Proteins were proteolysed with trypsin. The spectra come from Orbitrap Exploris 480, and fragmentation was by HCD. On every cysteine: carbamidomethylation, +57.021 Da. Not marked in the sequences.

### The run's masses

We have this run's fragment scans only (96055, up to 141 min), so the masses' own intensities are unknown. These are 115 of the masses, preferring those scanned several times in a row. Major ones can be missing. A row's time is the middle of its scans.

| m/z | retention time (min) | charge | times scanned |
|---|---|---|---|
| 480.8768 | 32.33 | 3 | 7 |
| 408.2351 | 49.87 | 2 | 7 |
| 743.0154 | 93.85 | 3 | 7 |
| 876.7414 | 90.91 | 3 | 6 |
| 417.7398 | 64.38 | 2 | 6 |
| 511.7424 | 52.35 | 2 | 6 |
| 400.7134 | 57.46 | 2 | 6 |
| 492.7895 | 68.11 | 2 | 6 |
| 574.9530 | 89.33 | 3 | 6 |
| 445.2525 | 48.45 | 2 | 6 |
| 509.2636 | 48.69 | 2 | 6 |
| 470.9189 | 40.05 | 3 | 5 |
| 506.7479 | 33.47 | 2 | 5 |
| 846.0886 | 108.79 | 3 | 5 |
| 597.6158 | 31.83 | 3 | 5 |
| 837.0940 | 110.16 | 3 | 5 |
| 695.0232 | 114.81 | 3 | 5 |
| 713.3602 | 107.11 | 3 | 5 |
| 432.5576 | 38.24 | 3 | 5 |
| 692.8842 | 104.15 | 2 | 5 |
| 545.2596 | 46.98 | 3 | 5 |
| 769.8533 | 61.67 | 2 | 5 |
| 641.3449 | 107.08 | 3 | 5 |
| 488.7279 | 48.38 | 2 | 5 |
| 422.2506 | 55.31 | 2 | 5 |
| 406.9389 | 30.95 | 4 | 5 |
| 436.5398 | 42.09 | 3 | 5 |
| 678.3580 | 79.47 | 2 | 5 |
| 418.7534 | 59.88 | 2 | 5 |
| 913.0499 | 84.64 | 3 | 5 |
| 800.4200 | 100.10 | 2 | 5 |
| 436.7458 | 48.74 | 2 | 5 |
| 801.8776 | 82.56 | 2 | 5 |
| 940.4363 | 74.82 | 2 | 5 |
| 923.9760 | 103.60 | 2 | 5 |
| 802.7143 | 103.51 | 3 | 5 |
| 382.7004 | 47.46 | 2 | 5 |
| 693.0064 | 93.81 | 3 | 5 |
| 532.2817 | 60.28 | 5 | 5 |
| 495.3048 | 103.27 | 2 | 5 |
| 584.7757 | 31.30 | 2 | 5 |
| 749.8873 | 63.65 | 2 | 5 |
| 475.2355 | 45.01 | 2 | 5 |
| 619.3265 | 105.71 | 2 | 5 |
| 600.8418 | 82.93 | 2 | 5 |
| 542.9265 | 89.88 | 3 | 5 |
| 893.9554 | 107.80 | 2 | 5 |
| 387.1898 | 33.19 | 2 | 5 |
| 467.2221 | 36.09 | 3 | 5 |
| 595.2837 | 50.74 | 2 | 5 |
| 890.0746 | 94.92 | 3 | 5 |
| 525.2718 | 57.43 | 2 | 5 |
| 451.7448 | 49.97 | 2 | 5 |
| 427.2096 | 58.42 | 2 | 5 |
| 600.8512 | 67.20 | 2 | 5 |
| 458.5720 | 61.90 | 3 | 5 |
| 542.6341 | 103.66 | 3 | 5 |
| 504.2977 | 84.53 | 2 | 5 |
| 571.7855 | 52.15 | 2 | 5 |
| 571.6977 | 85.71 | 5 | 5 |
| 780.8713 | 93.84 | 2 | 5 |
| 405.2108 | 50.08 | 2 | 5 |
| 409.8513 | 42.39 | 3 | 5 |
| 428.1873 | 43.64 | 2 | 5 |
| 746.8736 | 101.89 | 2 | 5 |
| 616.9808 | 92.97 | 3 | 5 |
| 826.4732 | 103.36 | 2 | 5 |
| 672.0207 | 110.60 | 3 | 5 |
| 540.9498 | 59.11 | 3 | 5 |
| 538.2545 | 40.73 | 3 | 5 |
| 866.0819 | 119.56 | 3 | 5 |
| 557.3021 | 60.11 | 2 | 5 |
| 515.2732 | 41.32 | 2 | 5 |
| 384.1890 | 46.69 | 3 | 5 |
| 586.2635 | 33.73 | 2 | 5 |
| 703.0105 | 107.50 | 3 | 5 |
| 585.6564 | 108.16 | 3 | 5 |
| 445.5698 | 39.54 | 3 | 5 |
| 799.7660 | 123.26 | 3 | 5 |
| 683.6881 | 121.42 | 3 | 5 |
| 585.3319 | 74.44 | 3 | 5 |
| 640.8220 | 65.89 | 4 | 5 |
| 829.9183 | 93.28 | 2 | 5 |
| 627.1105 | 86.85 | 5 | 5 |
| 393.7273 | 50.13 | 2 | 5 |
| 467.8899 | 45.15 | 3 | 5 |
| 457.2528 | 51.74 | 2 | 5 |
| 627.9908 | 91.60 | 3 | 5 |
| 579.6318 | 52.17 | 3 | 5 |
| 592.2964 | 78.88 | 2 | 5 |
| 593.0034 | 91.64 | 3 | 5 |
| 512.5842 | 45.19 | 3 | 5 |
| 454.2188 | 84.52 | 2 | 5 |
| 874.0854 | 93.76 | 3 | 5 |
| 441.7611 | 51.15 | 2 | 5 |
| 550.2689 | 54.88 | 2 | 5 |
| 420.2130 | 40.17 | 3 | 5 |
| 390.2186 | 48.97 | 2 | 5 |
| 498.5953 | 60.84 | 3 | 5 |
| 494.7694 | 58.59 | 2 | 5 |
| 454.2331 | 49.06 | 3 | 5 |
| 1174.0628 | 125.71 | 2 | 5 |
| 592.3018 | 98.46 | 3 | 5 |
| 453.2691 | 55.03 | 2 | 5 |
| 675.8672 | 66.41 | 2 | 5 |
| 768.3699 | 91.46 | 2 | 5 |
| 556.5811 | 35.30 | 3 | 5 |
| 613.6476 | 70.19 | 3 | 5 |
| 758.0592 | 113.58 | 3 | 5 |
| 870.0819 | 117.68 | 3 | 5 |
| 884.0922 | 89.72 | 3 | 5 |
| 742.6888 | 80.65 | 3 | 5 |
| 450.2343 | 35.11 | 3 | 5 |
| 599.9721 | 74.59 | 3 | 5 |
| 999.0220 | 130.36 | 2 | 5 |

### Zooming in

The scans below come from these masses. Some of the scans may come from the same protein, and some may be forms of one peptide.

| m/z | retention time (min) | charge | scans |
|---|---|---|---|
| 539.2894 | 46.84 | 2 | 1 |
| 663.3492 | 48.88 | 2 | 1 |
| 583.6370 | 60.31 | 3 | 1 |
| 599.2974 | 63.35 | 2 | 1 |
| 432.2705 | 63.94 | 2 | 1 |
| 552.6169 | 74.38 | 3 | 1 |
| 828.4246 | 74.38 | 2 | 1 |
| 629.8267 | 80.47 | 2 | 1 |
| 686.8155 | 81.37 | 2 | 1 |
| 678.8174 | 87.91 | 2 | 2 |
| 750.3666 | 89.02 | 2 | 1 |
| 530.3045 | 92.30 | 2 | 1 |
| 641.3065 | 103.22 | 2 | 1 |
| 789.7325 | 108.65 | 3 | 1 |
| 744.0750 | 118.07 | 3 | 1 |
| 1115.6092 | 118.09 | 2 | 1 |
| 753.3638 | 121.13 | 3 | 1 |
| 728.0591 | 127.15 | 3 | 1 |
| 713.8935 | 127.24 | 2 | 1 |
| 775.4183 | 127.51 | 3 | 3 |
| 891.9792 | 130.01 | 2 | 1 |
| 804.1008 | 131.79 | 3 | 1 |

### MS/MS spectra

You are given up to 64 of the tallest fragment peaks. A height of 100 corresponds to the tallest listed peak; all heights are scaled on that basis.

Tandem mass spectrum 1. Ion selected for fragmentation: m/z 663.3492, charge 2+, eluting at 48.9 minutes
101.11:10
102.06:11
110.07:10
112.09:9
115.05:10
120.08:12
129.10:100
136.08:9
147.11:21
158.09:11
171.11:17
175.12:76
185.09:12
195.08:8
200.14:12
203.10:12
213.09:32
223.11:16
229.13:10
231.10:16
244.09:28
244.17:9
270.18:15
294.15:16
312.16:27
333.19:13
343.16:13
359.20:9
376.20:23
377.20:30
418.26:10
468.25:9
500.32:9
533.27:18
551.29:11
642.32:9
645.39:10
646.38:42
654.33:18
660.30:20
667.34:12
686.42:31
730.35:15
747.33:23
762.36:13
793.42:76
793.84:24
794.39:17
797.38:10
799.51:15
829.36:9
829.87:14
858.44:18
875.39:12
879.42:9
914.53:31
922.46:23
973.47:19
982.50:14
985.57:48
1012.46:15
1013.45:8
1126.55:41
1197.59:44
Best hit: KAGFEPAYSTVR, 90%
Source protein: Acetyltransferase (RL3770, Q1MCS0, Rhizobium johnstonii)
Ion assignments:
175.12: y(1)
793.42: y(7)
1197.59: y(11)
1126.55: y(10)
922.46: y(8)
654.33: p-H2O^2
533.27: b(5)
200.14: b(2)
120.08: imm. F
158.09: y(1)-NH3
102.06: imm. E
101.11: a(1)
112.09: imm. R-NH3
136.08: imm. Y
Apparently also in the isolation window: ETVAGAGELM[+15.9949]HQSPDDASR [z=3] - b(2) 231.10, y(3) 333.19, y(6) 660.30, y(7) 747.33, y(8) 875.39

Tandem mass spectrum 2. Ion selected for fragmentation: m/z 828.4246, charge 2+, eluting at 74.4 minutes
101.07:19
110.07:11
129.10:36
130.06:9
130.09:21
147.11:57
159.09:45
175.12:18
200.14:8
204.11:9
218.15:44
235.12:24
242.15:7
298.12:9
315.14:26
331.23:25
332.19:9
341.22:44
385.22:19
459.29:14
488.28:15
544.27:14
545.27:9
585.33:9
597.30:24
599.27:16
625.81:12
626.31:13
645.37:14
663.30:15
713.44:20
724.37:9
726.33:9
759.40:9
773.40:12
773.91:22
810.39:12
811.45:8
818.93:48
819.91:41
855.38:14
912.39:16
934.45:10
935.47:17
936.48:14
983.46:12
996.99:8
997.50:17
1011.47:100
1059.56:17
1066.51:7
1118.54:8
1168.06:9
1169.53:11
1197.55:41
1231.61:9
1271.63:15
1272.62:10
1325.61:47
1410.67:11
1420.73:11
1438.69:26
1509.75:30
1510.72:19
Best hit: RVEPDEEGVWQLAK, 99%
Source protein: Uncharacterized protein (RL2695, Q1MFT9, Rhizobium johnstonii)
Ion assignments:
1011.47: b(9)
147.11: y(1)
1325.61: b(11)
159.09: imm. W
218.15: y(2)
1197.55: b(10)
819.91: p-NH3^2
129.10: y(1)-H2O
1509.75: b(13)
315.14: int WQ
1438.69: b(12)
331.23: y(3)
597.30: b(5)
130.09: y(1)-NH3
385.22: b(3)
101.07: imm. Q
1059.56: y(9)
912.39: b(8)
599.27: b(10)^2
663.30: b(11)^2
1271.63: y(11)
459.29: y(4)
645.37: y(5)
855.38: b(7)
726.33: b(6)
200.14: y(2)-H2O
242.15: int QL

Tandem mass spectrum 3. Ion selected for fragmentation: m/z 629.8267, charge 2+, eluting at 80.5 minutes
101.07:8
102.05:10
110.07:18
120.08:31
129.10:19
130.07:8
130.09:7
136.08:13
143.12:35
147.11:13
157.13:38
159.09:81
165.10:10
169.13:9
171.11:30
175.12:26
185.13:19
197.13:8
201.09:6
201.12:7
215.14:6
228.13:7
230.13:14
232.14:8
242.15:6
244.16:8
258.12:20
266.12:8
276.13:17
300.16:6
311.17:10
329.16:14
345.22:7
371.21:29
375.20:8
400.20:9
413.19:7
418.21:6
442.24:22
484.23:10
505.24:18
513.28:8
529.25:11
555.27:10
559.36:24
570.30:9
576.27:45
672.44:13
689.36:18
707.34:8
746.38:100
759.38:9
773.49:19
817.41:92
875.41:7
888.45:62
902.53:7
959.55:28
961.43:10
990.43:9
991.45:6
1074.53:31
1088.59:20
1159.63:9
Best hit: AIWAAGIASAGDR, 90%
Source protein: Acetyltransferase (RL3770, Q1MCS0, Rhizobium johnstonii)
Ion assignments:
746.38: y(8)
817.41: y(9)
159.09: imm. W
888.45: y(10)
576.27: y(6)
157.13: a(2)
143.12: int GI-CO
1074.53: y(11)
171.11: int GI
371.21: b(3)
175.12: y(1)
442.24: b(4)
258.12: int WA
185.13: b(2)
689.36: y(7)
505.24: y(5)
230.13: int WA-CO
329.16: int WAA
529.25: y(11)-NH3^2
570.30: b(6)
400.20: y(4)-H2O
513.28: b(5)
418.21: y(4)
242.15: int AGI

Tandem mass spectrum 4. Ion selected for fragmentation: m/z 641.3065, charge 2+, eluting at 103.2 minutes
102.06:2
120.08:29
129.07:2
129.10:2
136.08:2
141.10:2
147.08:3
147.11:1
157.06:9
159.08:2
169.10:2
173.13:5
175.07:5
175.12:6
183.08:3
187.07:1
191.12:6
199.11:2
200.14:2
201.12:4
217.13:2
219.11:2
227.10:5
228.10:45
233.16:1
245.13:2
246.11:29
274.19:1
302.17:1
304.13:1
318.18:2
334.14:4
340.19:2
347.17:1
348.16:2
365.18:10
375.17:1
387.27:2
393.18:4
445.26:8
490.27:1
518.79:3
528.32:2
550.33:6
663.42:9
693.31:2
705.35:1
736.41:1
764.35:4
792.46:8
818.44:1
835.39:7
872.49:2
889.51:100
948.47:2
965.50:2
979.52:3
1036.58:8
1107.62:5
Best hit: DAFLAAWCTAR, 90%
Source protein: Acetyltransferase (RL3770, Q1MCS0, Rhizobium johnstonii)
Ion assignments:
120.08: imm. F
835.39: y(7)
175.12: y(1)
764.35: y(6)
334.14: b(3)
948.47: y(8)
693.31: y(5)
159.08: a(2)
187.07: b(2)
Apparently also in the isolation window: SSAFPEIYLVR [z=2] - b(2) 175.07, b(3) 246.11, y(2) 274.19, y(3) 387.27, b(4) 393.18, y(4) 550.33, y(5) 663.42, y(6) 792.46, y(7) 889.51, y(8) 1036.58, y(9) 1107.62

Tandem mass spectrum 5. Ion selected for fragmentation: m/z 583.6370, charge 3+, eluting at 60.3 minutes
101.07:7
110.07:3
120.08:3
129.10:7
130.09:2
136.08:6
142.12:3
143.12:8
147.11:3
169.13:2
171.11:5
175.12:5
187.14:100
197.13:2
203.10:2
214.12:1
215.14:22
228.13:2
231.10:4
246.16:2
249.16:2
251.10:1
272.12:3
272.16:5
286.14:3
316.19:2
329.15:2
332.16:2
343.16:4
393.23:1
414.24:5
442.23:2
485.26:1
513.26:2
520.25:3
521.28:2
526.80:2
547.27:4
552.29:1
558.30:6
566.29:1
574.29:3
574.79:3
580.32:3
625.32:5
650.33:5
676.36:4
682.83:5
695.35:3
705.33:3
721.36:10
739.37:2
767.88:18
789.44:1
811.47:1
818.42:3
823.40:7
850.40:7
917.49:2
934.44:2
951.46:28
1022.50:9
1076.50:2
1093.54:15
Best hit: TIGLDGVAAQQDNYRK, 99%
Source protein: Acetyltransferase (RL3770, Q1MCS0, Rhizobium johnstonii)
Ion assignments:
187.14: a(2)
951.46: y(7)
215.14: b(2)
767.88: y(14)^2
1093.54: y(9)
1022.50: y(8)
143.12: int IG-CO
101.07: imm. Q
823.40: y(6)
129.10: y(1)-H2O
136.08: imm. Y
272.16: b(3)
625.32: y(11)^2
171.11: int IG
682.83: y(12)^2
343.16: int GLDG
547.27: y(9)^2
147.11: y(1)
695.35: y(5)
580.32: y(4)
286.14: int GLD
272.12: int DGV
934.44: y(7)-NH3
1076.50: y(9)-NH3
130.09: y(1)-NH3
739.37: y(13)^2
228.13: int GVA
197.13: b(2)-H2O
Apparently also in the isolation window: TLTEAEQFAR [z=2] - y(1) 175.12, y(2) 246.16, b(3) 316.19, y(3) 393.23, y(4) 521.28, y(5) 650.33, y(6) 721.36, y(7) 850.40

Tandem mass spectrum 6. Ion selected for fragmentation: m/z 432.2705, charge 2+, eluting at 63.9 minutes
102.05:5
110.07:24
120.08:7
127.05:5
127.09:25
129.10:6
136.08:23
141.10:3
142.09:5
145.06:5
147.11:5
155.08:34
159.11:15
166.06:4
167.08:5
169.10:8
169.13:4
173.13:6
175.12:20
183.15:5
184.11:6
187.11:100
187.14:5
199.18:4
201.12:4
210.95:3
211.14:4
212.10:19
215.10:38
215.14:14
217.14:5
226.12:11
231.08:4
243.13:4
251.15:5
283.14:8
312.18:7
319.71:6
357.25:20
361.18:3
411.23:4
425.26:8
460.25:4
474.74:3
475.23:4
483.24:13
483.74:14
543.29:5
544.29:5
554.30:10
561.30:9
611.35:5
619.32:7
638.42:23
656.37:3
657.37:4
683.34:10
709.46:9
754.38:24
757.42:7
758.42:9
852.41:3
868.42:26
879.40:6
Best hit: GPAPAIPLK, 98%
Source protein: Acetyltransferase (RL3770, Q1MCS0, Rhizobium johnstonii)
Ion assignments:
155.08: b(2)
127.09: a(2)
638.42: y(6)
357.25: y(3)
226.12: b(3)
709.46: y(7)
319.71: y(6)^2
129.10: y(1)-H2O
147.11: y(1)
Apparently also in the isolation window: DVLPNAEELHR [z=3] - y(1) 175.12, b(2) 215.10, y(2) 312.18, y(3) 425.26, y(4) 554.30, y(5) 683.34, y(6) 754.38, y(7) 868.42

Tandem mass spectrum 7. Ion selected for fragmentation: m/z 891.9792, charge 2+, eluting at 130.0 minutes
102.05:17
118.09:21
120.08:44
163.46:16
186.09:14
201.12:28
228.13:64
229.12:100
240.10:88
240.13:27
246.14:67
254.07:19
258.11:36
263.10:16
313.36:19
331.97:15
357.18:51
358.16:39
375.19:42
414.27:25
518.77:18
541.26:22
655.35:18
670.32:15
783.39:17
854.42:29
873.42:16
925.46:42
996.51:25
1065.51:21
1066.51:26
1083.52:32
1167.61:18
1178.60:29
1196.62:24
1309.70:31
Best hit: AAPVTGADEIASLLVEQV, 99%
Source protein: Malonyl CoA-acyl carrier protein transacylase (fabD, Q1MJ08, Rhizobium johnstonii)
Ion assignments:
229.12: y(2)-NH3
240.10: int EQ-H2O
246.14: y(2)
228.13: y(2)-H2O
357.18: y(3)-H2O
925.46: b(10)
375.19: y(3)
358.16: y(3)-NH3
258.11: int EQ
1083.52: b(12)
1309.70: b(14)
1178.60: b(13)-H2O
201.12: int VT
240.13: b(3)
1066.51: b(12)-H2O M+1
996.51: b(11)
1196.62: b(13)
1065.51: b(12)-H2O
118.09: y(1)
102.05: imm. E

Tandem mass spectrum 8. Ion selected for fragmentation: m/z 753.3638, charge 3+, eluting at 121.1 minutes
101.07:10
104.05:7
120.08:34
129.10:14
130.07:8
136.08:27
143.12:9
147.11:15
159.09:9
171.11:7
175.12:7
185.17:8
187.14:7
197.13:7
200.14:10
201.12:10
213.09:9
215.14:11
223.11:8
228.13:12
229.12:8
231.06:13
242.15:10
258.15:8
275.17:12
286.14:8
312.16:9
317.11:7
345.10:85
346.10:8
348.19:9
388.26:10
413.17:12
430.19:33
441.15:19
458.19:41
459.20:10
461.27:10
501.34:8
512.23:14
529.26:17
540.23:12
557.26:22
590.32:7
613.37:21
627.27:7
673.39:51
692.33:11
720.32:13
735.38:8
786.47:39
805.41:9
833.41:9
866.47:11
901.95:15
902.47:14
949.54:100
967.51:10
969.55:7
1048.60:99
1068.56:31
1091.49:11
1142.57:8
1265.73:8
Best hit: ETVEWFAGNGVTTLYELGSGK, 90%
Source protein: Malonyl CoA-acyl carrier protein transacylase (fabD, Q1MJ08, Rhizobium johnstonii)
Ion assignments:
120.08: imm. F
1068.56: y(10)
136.08: imm. Y
147.11: y(1)
129.10: y(1)-H2O
1091.49: b(10)
866.47: y(8)
459.20: b(4)
967.51: y(9)
461.27: y(5)
213.09: b(2)-H2O
312.16: b(3)-H2O
159.09: imm. W
348.19: y(4)
735.38: y(7)-H2O
590.32: y(6)
627.27: b(5)-H2O

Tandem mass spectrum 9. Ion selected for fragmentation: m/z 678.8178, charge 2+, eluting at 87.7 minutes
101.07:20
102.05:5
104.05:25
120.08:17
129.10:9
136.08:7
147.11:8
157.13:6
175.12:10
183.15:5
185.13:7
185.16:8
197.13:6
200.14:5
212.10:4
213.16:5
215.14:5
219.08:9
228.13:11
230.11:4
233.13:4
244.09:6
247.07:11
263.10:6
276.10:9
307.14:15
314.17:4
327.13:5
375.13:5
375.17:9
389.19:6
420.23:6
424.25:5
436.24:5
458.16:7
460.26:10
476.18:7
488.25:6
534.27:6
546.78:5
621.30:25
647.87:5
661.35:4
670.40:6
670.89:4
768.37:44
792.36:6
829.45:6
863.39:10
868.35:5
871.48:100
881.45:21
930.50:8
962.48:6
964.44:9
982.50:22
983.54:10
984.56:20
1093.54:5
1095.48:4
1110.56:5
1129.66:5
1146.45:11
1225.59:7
Best hit: MDQTLFSNLCK, 99%
Source protein: Uncharacterized protein (RL2695, Q1MFT9, Rhizobium johnstonii)
Ion assignments:
768.37: y(6)
621.30: y(5)
104.05: imm. M
982.50: y(8)
881.45: y(7)
101.07: imm. Q
120.08: imm. F
307.14: y(2)
247.07: b(2)
219.08: a(2)
129.10: y(1)-H2O
147.11: y(1)
476.18: b(4)
458.16: b(4)-H2O
1225.59: y(10)
534.27: y(4)
420.23: y(3)
1093.54: y(9)-NH3
546.78: y(9)-H2O^2
1110.56: y(9)

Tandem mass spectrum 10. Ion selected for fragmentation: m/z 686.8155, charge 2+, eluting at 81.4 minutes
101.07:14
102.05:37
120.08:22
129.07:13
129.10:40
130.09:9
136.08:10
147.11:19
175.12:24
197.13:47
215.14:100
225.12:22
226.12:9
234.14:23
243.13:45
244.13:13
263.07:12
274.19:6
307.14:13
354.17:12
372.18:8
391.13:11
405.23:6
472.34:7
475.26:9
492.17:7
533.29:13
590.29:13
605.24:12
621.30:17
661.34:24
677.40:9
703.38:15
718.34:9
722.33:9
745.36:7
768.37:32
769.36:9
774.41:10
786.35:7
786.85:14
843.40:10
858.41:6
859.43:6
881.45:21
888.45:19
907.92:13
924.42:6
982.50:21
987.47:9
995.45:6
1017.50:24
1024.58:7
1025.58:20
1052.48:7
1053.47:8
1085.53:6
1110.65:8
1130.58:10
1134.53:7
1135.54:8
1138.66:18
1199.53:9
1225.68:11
Against scan 9, the neutral mass is about 16.00 Da heavier. The peaks in common include that scan's y(1), y(2), y(5), y(6), y(7) and y(8). Shifted by that mass: scan 9's b(2) to 263.07, b(4) to 492.17.
Best hit: M[+15.9949]DQTLFSNLCK, 99%
Source protein: Uncharacterized protein (RL2695, Q1MFT9, Rhizobium johnstonii)
Ion assignments:
129.10: y(1)-H2O
768.37: y(6)
120.08: imm. F
881.45: y(7)
982.50: y(8)
147.11: y(1)
621.30: y(5)
101.07: imm. Q
307.14: y(2)
263.07: b(2)
391.13: b(3)
130.09: y(1)-NH3
492.17: b(4)
Apparently also in the isolation window: ELIENALDAGATR [z=2] - y(1) 175.12, b(2) 243.13, y(5) 475.26, y(6) 590.29, y(7) 703.38, y(8) 774.41, y(9) 888.45, y(10) 1017.50, y(11) 1130.58

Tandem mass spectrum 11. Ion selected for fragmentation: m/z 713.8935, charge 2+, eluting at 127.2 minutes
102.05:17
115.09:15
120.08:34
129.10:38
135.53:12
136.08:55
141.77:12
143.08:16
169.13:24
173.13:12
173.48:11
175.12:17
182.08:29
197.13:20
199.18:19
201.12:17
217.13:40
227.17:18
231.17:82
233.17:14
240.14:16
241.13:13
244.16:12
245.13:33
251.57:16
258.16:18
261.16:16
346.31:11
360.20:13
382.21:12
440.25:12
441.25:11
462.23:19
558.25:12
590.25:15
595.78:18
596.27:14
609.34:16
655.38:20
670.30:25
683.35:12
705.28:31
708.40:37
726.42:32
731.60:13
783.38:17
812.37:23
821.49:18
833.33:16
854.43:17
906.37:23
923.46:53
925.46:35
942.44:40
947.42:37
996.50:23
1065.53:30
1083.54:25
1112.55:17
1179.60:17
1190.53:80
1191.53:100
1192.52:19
Relative to scan 7, the neutral mass is about 356.17 Da lighter. Shared peaks include that scan's b(3), b(10) and b(11).
Best hit: AAPVTGADEIASLLV, 99%
Source protein: Malonyl CoA-acyl carrier protein transacylase (fabD, Q1MJ08, Rhizobium johnstonii)
Ion assignments:
231.17: y(2)
925.46: b(10)
1065.53: b(12)-H2O
812.37: b(9)
996.50: b(11)
102.05: imm. E
143.08: b(2)
240.14: b(3)
115.09: a(2)
440.25: b(5)

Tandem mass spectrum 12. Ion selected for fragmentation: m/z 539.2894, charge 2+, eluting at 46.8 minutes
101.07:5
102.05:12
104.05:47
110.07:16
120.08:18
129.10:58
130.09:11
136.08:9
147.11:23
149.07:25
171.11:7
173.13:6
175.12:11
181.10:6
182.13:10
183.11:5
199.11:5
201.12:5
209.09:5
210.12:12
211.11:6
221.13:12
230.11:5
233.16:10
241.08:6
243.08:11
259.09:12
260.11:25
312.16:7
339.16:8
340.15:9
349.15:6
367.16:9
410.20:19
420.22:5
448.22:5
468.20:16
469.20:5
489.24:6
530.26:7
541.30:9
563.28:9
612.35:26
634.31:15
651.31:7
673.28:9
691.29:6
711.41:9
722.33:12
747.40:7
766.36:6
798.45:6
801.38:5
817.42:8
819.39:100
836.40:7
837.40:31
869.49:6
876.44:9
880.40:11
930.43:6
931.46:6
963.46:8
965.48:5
Best hit: [-17.0265]-QPASVASHAVK, 99%
Source protein: KTSC domain-containing protein (RL2029, Q1MHP1, Rhizobium johnstonii)
Ion assignments:
129.10: y(1)-H2O
612.35: y(6)
147.11: y(1)
110.07: imm. H
130.09: y(1)-NH3
711.41: y(7)
541.30: y(5)
367.16: b(4)
349.15: b(4)-H2O
869.49: y(9)
798.45: y(8)
181.10: a(2)
931.46: b(10)
209.09: b(2)
448.22: b(5)-H2O
101.07: imm. Q

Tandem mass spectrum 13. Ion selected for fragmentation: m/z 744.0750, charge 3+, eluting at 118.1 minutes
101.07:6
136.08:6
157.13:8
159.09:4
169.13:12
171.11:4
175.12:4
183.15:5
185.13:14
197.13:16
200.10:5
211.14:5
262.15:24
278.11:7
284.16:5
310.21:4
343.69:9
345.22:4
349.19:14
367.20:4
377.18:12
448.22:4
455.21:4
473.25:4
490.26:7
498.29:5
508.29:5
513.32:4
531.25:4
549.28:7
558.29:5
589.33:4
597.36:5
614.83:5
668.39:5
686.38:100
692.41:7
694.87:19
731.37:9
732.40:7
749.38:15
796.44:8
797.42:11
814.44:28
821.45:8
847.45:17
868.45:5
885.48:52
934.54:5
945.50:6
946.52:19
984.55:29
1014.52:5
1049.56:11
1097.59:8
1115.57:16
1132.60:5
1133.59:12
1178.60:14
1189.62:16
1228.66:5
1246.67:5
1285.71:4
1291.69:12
Best hit: YGGVATSLPVSTLVAQPVLDSR, 99%
Source protein: Acetyltransferase (RL3770, Q1MCS0, Rhizobium johnstonii)
Ion assignments:
686.38: y(6)
885.48: y(8)
984.55: y(9)
814.44: y(7)
262.15: y(2)
197.13: int PV
1115.57: b(12)-H2O
749.38: b(8)
349.19: a(4)
1133.59: b(12)
377.18: b(4)
169.13: int PV-CO
797.42: y(7)-NH3
731.37: b(8)-H2O
343.69: y(6)^2
796.44: y(7)-H2O
278.11: b(3)
490.26: y(4)
945.50: b(10)
136.08: imm. Y
101.07: imm. Q
597.36: int PVSTLV
183.15: int LP-CO
868.45: y(8)-NH3
498.29: int PVSTL
200.10: int AQ
284.16: int PVS
1014.52: b(11)-H2O
1246.67: b(13)
211.14: int LP
1228.66: b(13)-H2O
175.12: y(1)
310.21: int LPV
171.11: int VA
1285.71: y(12)
589.33: y(5)
531.25: b(6)-H2O
448.22: b(5)
Apparently also in the isolation window: ALLGWVDSVTNIAK [z=2] - b(2) 185.13, y(8) 847.45, y(9) 946.52, y(10) 1132.60, y(11) 1189.62

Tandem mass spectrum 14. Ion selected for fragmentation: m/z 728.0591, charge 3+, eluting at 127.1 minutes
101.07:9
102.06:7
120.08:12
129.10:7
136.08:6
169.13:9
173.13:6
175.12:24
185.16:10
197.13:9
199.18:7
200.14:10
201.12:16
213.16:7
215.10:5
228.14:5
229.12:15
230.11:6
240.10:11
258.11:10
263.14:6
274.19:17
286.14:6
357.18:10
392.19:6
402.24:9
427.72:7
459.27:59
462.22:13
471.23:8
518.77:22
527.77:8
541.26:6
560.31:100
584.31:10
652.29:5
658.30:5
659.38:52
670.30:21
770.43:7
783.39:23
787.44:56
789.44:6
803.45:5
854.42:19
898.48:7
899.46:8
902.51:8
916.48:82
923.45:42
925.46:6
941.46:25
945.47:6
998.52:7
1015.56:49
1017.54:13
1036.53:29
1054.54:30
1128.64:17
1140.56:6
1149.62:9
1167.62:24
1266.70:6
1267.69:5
Best hit: PVTGADEIASLLVEQVTGQVR, 99%
Source protein: Malonyl CoA-acyl carrier protein transacylase (fabD, Q1MJ08, Rhizobium johnstonii)
Ion assignments:
560.31: y(5)
916.48: y(8)
459.27: y(4)
787.44: y(7)
659.38: y(6)
1015.56: y(9)
923.45: b(10)-H2O
1054.54: b(11)
1036.53: b(11)-H2O
941.46: b(10)
1167.62: b(12)
175.12: y(1)
783.39: b(8)
670.30: b(7)
854.42: b(9)
1128.64: y(10)
274.19: y(2)
201.12: int VT
229.12: int VE
240.10: int EQ-H2O
258.11: int EQ
357.18: int VEQ
200.14: int QV-CO
185.16: int LV-CO
402.24: y(3)
169.13: a(2)
101.07: imm. Q
1149.62: b(12)-H2O
197.13: b(2)
899.46: y(8)-NH3
102.06: imm. E
998.52: y(9)-NH3
898.48: y(8)-H2O
213.16: int LV
1266.70: b(13)
541.26: b(6)
173.13: int VT-CO
230.11: int TGA
228.14: int QV
652.29: b(7)-H2O

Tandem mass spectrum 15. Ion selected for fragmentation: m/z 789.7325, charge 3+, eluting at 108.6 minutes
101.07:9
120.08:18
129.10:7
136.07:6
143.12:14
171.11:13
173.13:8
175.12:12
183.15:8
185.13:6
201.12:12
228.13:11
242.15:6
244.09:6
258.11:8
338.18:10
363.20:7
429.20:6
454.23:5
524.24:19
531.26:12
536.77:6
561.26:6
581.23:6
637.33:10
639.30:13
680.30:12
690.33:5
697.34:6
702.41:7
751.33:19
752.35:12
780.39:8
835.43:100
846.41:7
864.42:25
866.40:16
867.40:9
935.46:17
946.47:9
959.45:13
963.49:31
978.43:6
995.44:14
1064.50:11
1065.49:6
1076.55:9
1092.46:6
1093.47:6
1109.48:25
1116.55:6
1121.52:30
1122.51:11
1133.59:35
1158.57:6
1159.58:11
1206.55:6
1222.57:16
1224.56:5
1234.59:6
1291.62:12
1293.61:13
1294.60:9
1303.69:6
Best hit: ENHEAVALAEGIGLQPVFESTR, 99%
Source protein: Acetyltransferase (RL3770, Q1MCS0, Rhizobium johnstonii)
Ion assignments:
835.43: y(7)
1133.59: y(10)
963.49: y(8)
1121.52: b(11)
864.42: b(8)
751.33: b(7)
524.24: b(10)-NH3^2
120.08: imm. F
935.46: b(9)
143.12: int AV-CO
171.11: int AV
639.30: y(5)
175.12: y(1)
680.30: b(6)
1291.62: b(13)
1064.50: b(10)
228.13: int GIG
101.07: imm. Q
946.47: y(8)-NH3
258.11: int AEG
363.20: y(3)
846.41: b(8)-H2O
561.26: b(11)^2
244.09: b(2)
185.13: int AL
581.23: b(5)
1234.59: b(12)
1116.55: y(10)-NH3
1303.69: y(12)
242.15: int LQ
Apparently also in the isolation window: VTCGISINNLALNENDIGEYR [z=3] - b(2) 201.12, y(2) 338.18, b(5) 531.26, y(5) 637.33, y(6) 752.35, b(9) 959.45, y(8) 995.44, y(9) 1109.48, y(10) 1222.57

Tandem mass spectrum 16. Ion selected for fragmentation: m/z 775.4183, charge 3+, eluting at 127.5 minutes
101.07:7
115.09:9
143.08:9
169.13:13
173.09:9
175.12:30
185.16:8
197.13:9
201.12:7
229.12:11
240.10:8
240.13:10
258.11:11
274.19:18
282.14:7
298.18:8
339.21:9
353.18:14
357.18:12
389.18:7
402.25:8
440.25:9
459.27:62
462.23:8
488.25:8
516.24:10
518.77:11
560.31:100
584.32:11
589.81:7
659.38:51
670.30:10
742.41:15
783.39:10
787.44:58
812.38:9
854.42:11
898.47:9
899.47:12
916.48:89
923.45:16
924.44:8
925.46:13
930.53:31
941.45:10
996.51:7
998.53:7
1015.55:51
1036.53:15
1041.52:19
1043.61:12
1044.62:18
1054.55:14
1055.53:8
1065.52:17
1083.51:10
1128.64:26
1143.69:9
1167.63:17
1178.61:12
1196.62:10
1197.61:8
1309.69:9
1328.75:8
Relative to scan 14, the neutral mass is about 142.08 Da heavier. Shared peaks include scan 14's y(3), y(4), y(5), y(6), y(7), y(8), y(9) and y(10). Shifted by that mass: scan 14's b(7) to 812.38 (b(9) here), b(8) to 925.46 (b(10) here), b(11) to 1196.62 (b(13) here), b(12) to 1309.69 (b(14) here).
Best hit: AAPVTGADEIASLLVEQVTGQVR, 99%
Source protein: Malonyl CoA-acyl carrier protein transacylase (fabD, Q1MJ08, Rhizobium johnstonii)
Ion assignments:
560.31: y(5)
916.48: y(8)
459.27: y(4)
787.44: y(7)
659.38: y(6)
1015.55: y(9)
175.12: y(1)
1128.64: y(10)
274.19: y(2)
1065.52: b(12)-H2O
925.46: b(10)
169.13: int PV-CO
357.18: int VEQ
899.47: y(8)-NH3
1178.61: b(13)-H2O
258.11: int EQ
229.12: int VE
240.13: b(3)
1196.62: b(13)
812.38: b(9)
115.09: a(2)
898.47: y(8)-H2O
143.08: b(2)
1309.69: b(14)
440.25: b(5)
197.13: int PV
240.10: int EQ-H2O
402.25: y(3)
298.18: int PVT
1328.75: y(12)
201.12: int VT
998.53: y(9)-NH3
101.07: imm. Q

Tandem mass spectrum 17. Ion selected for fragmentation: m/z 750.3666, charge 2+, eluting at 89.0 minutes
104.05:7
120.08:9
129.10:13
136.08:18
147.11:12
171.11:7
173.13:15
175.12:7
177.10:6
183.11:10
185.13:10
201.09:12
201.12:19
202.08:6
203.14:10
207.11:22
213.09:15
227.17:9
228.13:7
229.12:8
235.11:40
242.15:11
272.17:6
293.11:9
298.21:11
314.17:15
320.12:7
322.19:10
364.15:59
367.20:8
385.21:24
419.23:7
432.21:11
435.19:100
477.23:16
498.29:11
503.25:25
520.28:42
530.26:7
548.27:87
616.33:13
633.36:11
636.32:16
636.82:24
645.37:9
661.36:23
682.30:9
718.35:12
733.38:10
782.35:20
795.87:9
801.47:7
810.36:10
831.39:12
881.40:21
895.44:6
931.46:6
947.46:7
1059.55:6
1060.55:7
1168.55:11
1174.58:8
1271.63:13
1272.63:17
Compared with scan 2, the neutral mass is about 156.12 Da lighter. Shared peaks include that scan's y(1), y(5), y(9) and y(11).
Best hit: VEPDEEGVWQLAK, 90%
Source protein: Uncharacterized protein (RL2695, Q1MFT9, Rhizobium johnstonii)
Ion assignments:
636.82: y(11)^2 M+1
201.12: a(2)
636.32: y(11)^2
129.10: y(1)-H2O
1271.63: y(11)
147.11: y(1)
645.37: y(5)
229.12: b(2)
1174.58: y(10)
801.47: y(7)
1059.55: y(9)
Apparently also in the isolation window: LNPDIDVAISDAEK [z=2] - b(2) 228.13, y(7) 733.38, y(9) 947.46, y(10) 1060.55, y(12) 1272.63

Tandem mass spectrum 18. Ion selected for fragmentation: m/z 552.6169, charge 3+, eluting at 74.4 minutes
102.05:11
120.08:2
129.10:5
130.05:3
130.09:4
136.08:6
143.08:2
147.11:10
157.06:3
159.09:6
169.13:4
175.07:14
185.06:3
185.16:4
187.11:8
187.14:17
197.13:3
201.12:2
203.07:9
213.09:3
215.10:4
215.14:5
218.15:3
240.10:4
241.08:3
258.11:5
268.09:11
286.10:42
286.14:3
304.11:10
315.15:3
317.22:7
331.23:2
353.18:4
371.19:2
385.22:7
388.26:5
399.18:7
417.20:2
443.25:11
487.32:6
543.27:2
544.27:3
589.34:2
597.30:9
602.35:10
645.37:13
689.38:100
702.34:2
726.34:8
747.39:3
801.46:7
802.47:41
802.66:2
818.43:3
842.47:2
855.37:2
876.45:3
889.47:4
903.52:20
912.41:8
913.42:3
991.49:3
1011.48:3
Same neutral mass as scan 2, in a different charge state and at about the same time. The peaks in common include that scan's b(6), b(7), b(8), b(9), y(1), y(2), y(3) and y(5).
Best hit: RVEPDEEGVWQLAK, 99%
Source protein: Uncharacterized protein (RL2695, Q1MFT9, Rhizobium johnstonii)
Ion assignments:
645.37: y(5)
102.05: imm. E
147.11: y(1)
597.30: b(5)
912.41: b(8)
726.34: b(6)
385.22: b(3)
801.46: y(7)
159.09: imm. W
129.10: y(1)-H2O
130.09: y(1)-NH3
218.15: y(2)
1011.48: b(9)
331.23: y(3)
120.08: b(2)-NH3^2
855.37: b(7)
201.12: y(2)-NH3
Apparently also in the isolation window: DSTISDVAGLK [z=2] - b(2) 203.07, b(3) 304.11, y(3) 317.22, y(4) 388.26, b(4) 417.20, y(5) 487.32, y(6) 602.35, y(7) 689.38, y(8) 802.47, y(9) 903.52

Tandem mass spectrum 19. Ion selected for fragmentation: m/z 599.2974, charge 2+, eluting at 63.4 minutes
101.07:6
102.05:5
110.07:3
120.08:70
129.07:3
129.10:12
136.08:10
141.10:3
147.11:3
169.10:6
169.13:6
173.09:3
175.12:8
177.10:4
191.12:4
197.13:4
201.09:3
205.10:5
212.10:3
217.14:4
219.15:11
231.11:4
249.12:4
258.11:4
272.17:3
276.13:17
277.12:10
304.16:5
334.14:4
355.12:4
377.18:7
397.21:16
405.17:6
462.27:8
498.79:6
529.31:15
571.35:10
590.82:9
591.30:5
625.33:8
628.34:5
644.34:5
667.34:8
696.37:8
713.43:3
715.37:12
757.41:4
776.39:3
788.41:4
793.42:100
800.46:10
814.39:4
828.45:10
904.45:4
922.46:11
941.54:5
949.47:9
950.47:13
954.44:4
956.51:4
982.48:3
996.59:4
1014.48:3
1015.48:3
Against scan 1, the neutral mass is about 128.10 Da lighter. The peaks in common include scan 1's y(1), y(7) and y(8). Moved by the same mass: scan 1's b(5) to 405.17 (b(4) here).
Best hit: AGFEPAYSTVR, 99%
Source protein: Acetyltransferase (RL3770, Q1MCS0, Rhizobium johnstonii)
Ion assignments:
793.42: y(7)
120.08: imm. F
276.13: b(3)
397.21: y(7)^2
922.46: y(8)
136.08: imm. Y
277.12: int FE
625.33: y(5)
175.12: y(1)
462.27: y(4)
696.37: y(6)
377.18: a(4)
405.17: b(4)
169.10: int PA
101.07: a(2)
304.16: y(5)-H2O^2
102.05: imm. E
205.10: int GF
177.10: int GF-CO
249.12: int FE-CO
904.45: y(8)-H2O
334.14: int GFE
141.10: int PA-CO
129.07: b(2)
776.39: y(7)-NH3

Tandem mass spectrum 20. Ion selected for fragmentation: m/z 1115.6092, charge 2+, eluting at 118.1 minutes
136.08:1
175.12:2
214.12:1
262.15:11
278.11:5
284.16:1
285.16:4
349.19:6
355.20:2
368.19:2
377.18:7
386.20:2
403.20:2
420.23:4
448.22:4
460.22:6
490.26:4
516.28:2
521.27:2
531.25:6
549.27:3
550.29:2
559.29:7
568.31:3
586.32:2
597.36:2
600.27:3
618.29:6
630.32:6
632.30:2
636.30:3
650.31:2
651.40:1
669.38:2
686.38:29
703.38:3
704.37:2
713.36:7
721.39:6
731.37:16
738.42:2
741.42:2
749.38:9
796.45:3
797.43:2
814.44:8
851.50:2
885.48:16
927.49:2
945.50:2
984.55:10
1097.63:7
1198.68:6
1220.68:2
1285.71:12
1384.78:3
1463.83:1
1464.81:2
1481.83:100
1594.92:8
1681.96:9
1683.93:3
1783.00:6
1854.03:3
The same neutral mass as scan 13, at another charge and at about the same time. Shared peaks include scan 13's y(1), y(2), y(4), y(6), y(7), y(8), y(9) and y(12).
Best hit: YGGVATSLPVSTLVAQPVLDSR, 99%
Source protein: Acetyltransferase (RL3770, Q1MCS0, Rhizobium johnstonii)
Ion assignments:
1481.83: y(14)
686.38: y(6)
731.37: b(8)-H2O
885.48: y(8)
1285.71: y(12)
262.15: y(2)
984.55: y(9)
1681.96: y(16)
749.38: b(8)
814.44: y(7)
1594.92: y(15)
377.18: b(4)
1097.63: y(10)
618.29: b(7)-H2O
349.19: a(4)
1198.68: y(11)
721.39: a(8)
531.25: b(6)-H2O
1783.00: y(17)
278.11: b(3)
490.26: y(4)
420.23: a(5)
448.22: b(5)
285.16: int GGVA
549.27: b(6)
636.30: b(7)
1384.78: y(13)
1854.03: b(19)
1464.81: y(14)-NH3
521.27: a(6)
597.36: int PVSTLV
175.12: y(1)
945.50: b(10)
741.42: y(14)^2
927.49: b(10)-H2O
136.08: imm. Y
214.12: int GGV
1463.83: y(14)-H2O
284.16: int PVS

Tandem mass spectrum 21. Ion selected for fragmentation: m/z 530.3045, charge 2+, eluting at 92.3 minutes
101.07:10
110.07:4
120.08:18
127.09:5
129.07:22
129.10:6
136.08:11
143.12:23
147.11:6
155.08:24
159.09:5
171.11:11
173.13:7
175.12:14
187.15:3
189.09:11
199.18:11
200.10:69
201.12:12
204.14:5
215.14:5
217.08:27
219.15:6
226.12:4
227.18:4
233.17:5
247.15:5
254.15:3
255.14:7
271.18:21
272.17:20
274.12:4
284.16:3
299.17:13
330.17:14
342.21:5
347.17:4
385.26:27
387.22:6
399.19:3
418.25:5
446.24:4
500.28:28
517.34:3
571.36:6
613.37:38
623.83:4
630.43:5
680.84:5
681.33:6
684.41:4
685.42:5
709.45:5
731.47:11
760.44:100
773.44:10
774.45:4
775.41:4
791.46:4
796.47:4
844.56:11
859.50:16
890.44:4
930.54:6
Best hit: GAAVFIDIPR with an M+1 precursor, 99%
Source protein: Acetyltransferase (RL3770, Q1MCS0, Rhizobium johnstonii)
Ion assignments:
760.44: y(6)
200.10: b(3)
613.37: y(5)
500.28: y(4)
385.26: y(3)
143.12: int AV-CO
129.07: b(2)
271.18: a(4)
272.17: y(2)
120.08: imm. F
859.50: y(7)
175.12: y(1)
299.17: b(4)
171.11: int AV
101.07: a(2)
255.14: y(2)-NH3
219.15: int VF-CO
930.54: y(8)
247.15: int VF
342.21: int IDI
418.25: a(5)
446.24: b(5)

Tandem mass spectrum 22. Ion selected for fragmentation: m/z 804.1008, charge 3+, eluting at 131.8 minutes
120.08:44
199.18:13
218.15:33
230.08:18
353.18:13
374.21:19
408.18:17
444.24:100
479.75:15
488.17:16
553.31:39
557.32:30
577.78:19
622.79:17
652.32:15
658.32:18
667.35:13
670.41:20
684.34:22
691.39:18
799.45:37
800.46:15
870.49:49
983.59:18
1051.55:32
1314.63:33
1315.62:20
Best hit: IGPLFANDADSAAALLAELIPEAK, 90%
Source protein: Acetyltransferase (RL3770, Q1MCS0, Rhizobium johnstonii)
Ion assignments:
444.24: y(4)
870.49: y(8)
120.08: imm. F
799.45: y(7)
1314.63: b(14)
218.15: y(2)
557.32: y(5)
670.41: y(6)
230.08: int ND
983.59: y(9)

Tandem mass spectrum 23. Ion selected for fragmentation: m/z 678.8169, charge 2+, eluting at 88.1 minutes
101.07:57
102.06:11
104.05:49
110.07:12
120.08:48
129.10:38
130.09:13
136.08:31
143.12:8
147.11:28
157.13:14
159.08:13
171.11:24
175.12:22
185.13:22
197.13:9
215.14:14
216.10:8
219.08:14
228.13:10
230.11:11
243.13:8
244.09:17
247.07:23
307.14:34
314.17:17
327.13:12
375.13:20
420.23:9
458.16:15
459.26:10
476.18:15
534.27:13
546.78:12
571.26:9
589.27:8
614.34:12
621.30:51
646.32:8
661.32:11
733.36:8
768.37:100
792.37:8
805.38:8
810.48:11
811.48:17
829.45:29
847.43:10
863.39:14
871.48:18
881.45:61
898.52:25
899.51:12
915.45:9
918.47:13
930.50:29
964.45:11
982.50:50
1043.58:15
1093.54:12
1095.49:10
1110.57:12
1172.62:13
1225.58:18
The same precursor as scan 9 and at about the same time. The peaks in common include scan 9's y(3), y(4), y(5), y(6), y(7), y(8), y(9) and y(10).
Best hit: MDQTLFSNLCK, 99%
Source protein: Uncharacterized protein (RL2695, Q1MFT9, Rhizobium johnstonii)
Ion assignments:
768.37: y(6)
881.45: y(7)
101.07: imm. Q
621.30: y(5)
982.50: y(8)
104.05: imm. M
120.08: imm. F
129.10: y(1)-H2O
307.14: y(2)
147.11: y(1)
247.07: b(2)
375.13: b(3)
1225.58: y(10)
244.09: int DQ
476.18: b(4)
458.16: b(4)-H2O
219.08: a(2)
215.14: int TL
130.09: y(1)-NH3
534.27: y(4)
1110.57: y(9)
546.78: y(9)-H2O^2
1093.54: y(9)-NH3
230.11: int QT
228.13: int NL
420.23: y(3)
197.13: int TL-H2O
216.10: int DQ-CO
589.27: b(5)

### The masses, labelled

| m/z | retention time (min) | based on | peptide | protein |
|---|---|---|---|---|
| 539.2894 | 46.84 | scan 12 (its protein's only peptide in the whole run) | [-17.0265]-QPASVASHAVK | KTSC domain-containing protein (Q1MHP1) (rests on one peptide) |
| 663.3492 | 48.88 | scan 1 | KAGFEPAYSTVR | Acetyltransferase (Q1MCS0) |
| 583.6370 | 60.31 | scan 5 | TIGLDGVAAQQDNYRK | Acetyltransferase (Q1MCS0) |
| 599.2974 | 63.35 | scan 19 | AGFEPAYSTVR | Acetyltransferase (Q1MCS0) |
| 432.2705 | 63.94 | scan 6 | GPAPAIPLK | Acetyltransferase (Q1MCS0) |
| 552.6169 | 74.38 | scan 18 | RVEPDEEGVWQLAK | Uncharacterized protein (Q1MFT9) |
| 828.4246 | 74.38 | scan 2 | RVEPDEEGVWQLAK | Uncharacterized protein (Q1MFT9) |
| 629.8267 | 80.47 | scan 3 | AIWAAGIASAGDR | Acetyltransferase (Q1MCS0) |
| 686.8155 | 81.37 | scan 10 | M[+15.9949]DQTLFSNLCK | Uncharacterized protein (Q1MFT9) |
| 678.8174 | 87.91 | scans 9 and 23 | MDQTLFSNLCK | Uncharacterized protein (Q1MFT9) |
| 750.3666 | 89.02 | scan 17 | VEPDEEGVWQLAK | Uncharacterized protein (Q1MFT9) |
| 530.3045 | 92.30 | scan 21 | GAAVFIDIPR with an M+1 precursor | Acetyltransferase (Q1MCS0) |
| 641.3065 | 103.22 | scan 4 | DAFLAAWCTAR | Acetyltransferase (Q1MCS0) |
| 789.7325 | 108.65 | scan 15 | ENHEAVALAEGIGLQPVFESTR | Acetyltransferase (Q1MCS0) |
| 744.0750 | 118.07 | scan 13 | YGGVATSLPVSTLVAQPVLDSR | Acetyltransferase (Q1MCS0) |
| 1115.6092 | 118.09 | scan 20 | YGGVATSLPVSTLVAQPVLDSR | Acetyltransferase (Q1MCS0) |
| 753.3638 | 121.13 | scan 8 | ETVEWFAGNGVTTLYELGSGK | fabD |
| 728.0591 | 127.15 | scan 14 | PVTGADEIASLLVEQVTGQVR | fabD |
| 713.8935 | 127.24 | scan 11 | AAPVTGADEIASLLV | fabD |
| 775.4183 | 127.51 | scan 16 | AAPVTGADEIASLLVEQVTGQVR | fabD |
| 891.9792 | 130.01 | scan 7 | AAPVTGADEIASLLVEQV | fabD |
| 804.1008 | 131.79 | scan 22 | IGPLFANDADSAAALLAELIPEAK | Acetyltransferase (Q1MCS0) |

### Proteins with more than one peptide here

- Scans 1, 3, 4, 5, 6, 13, 15, 19, 20, 21 and 22: 10 peptides of Acetyltransferase (RL3770, Q1MCS0, Rhizobium johnstonii). These scans cover residues 87-148, 165-175, 204-259 and 263-271 of its 282 residues.
- Scans 2, 9, 10, 17, 18 and 23: 3 peptides of Uncharacterized protein (RL2695, Q1MFT9, Rhizobium johnstonii). These scans cover residues 22-32 and 74-87 of its 91 residues.
- Scans 7, 8, 11, 14 and 16: 5 peptides of Malonyl CoA-acyl carrier protein transacylase (fabD, Q1MJ08, Rhizobium johnstonii). These scans cover residues 236-258 and 261-281 of its 314 residues.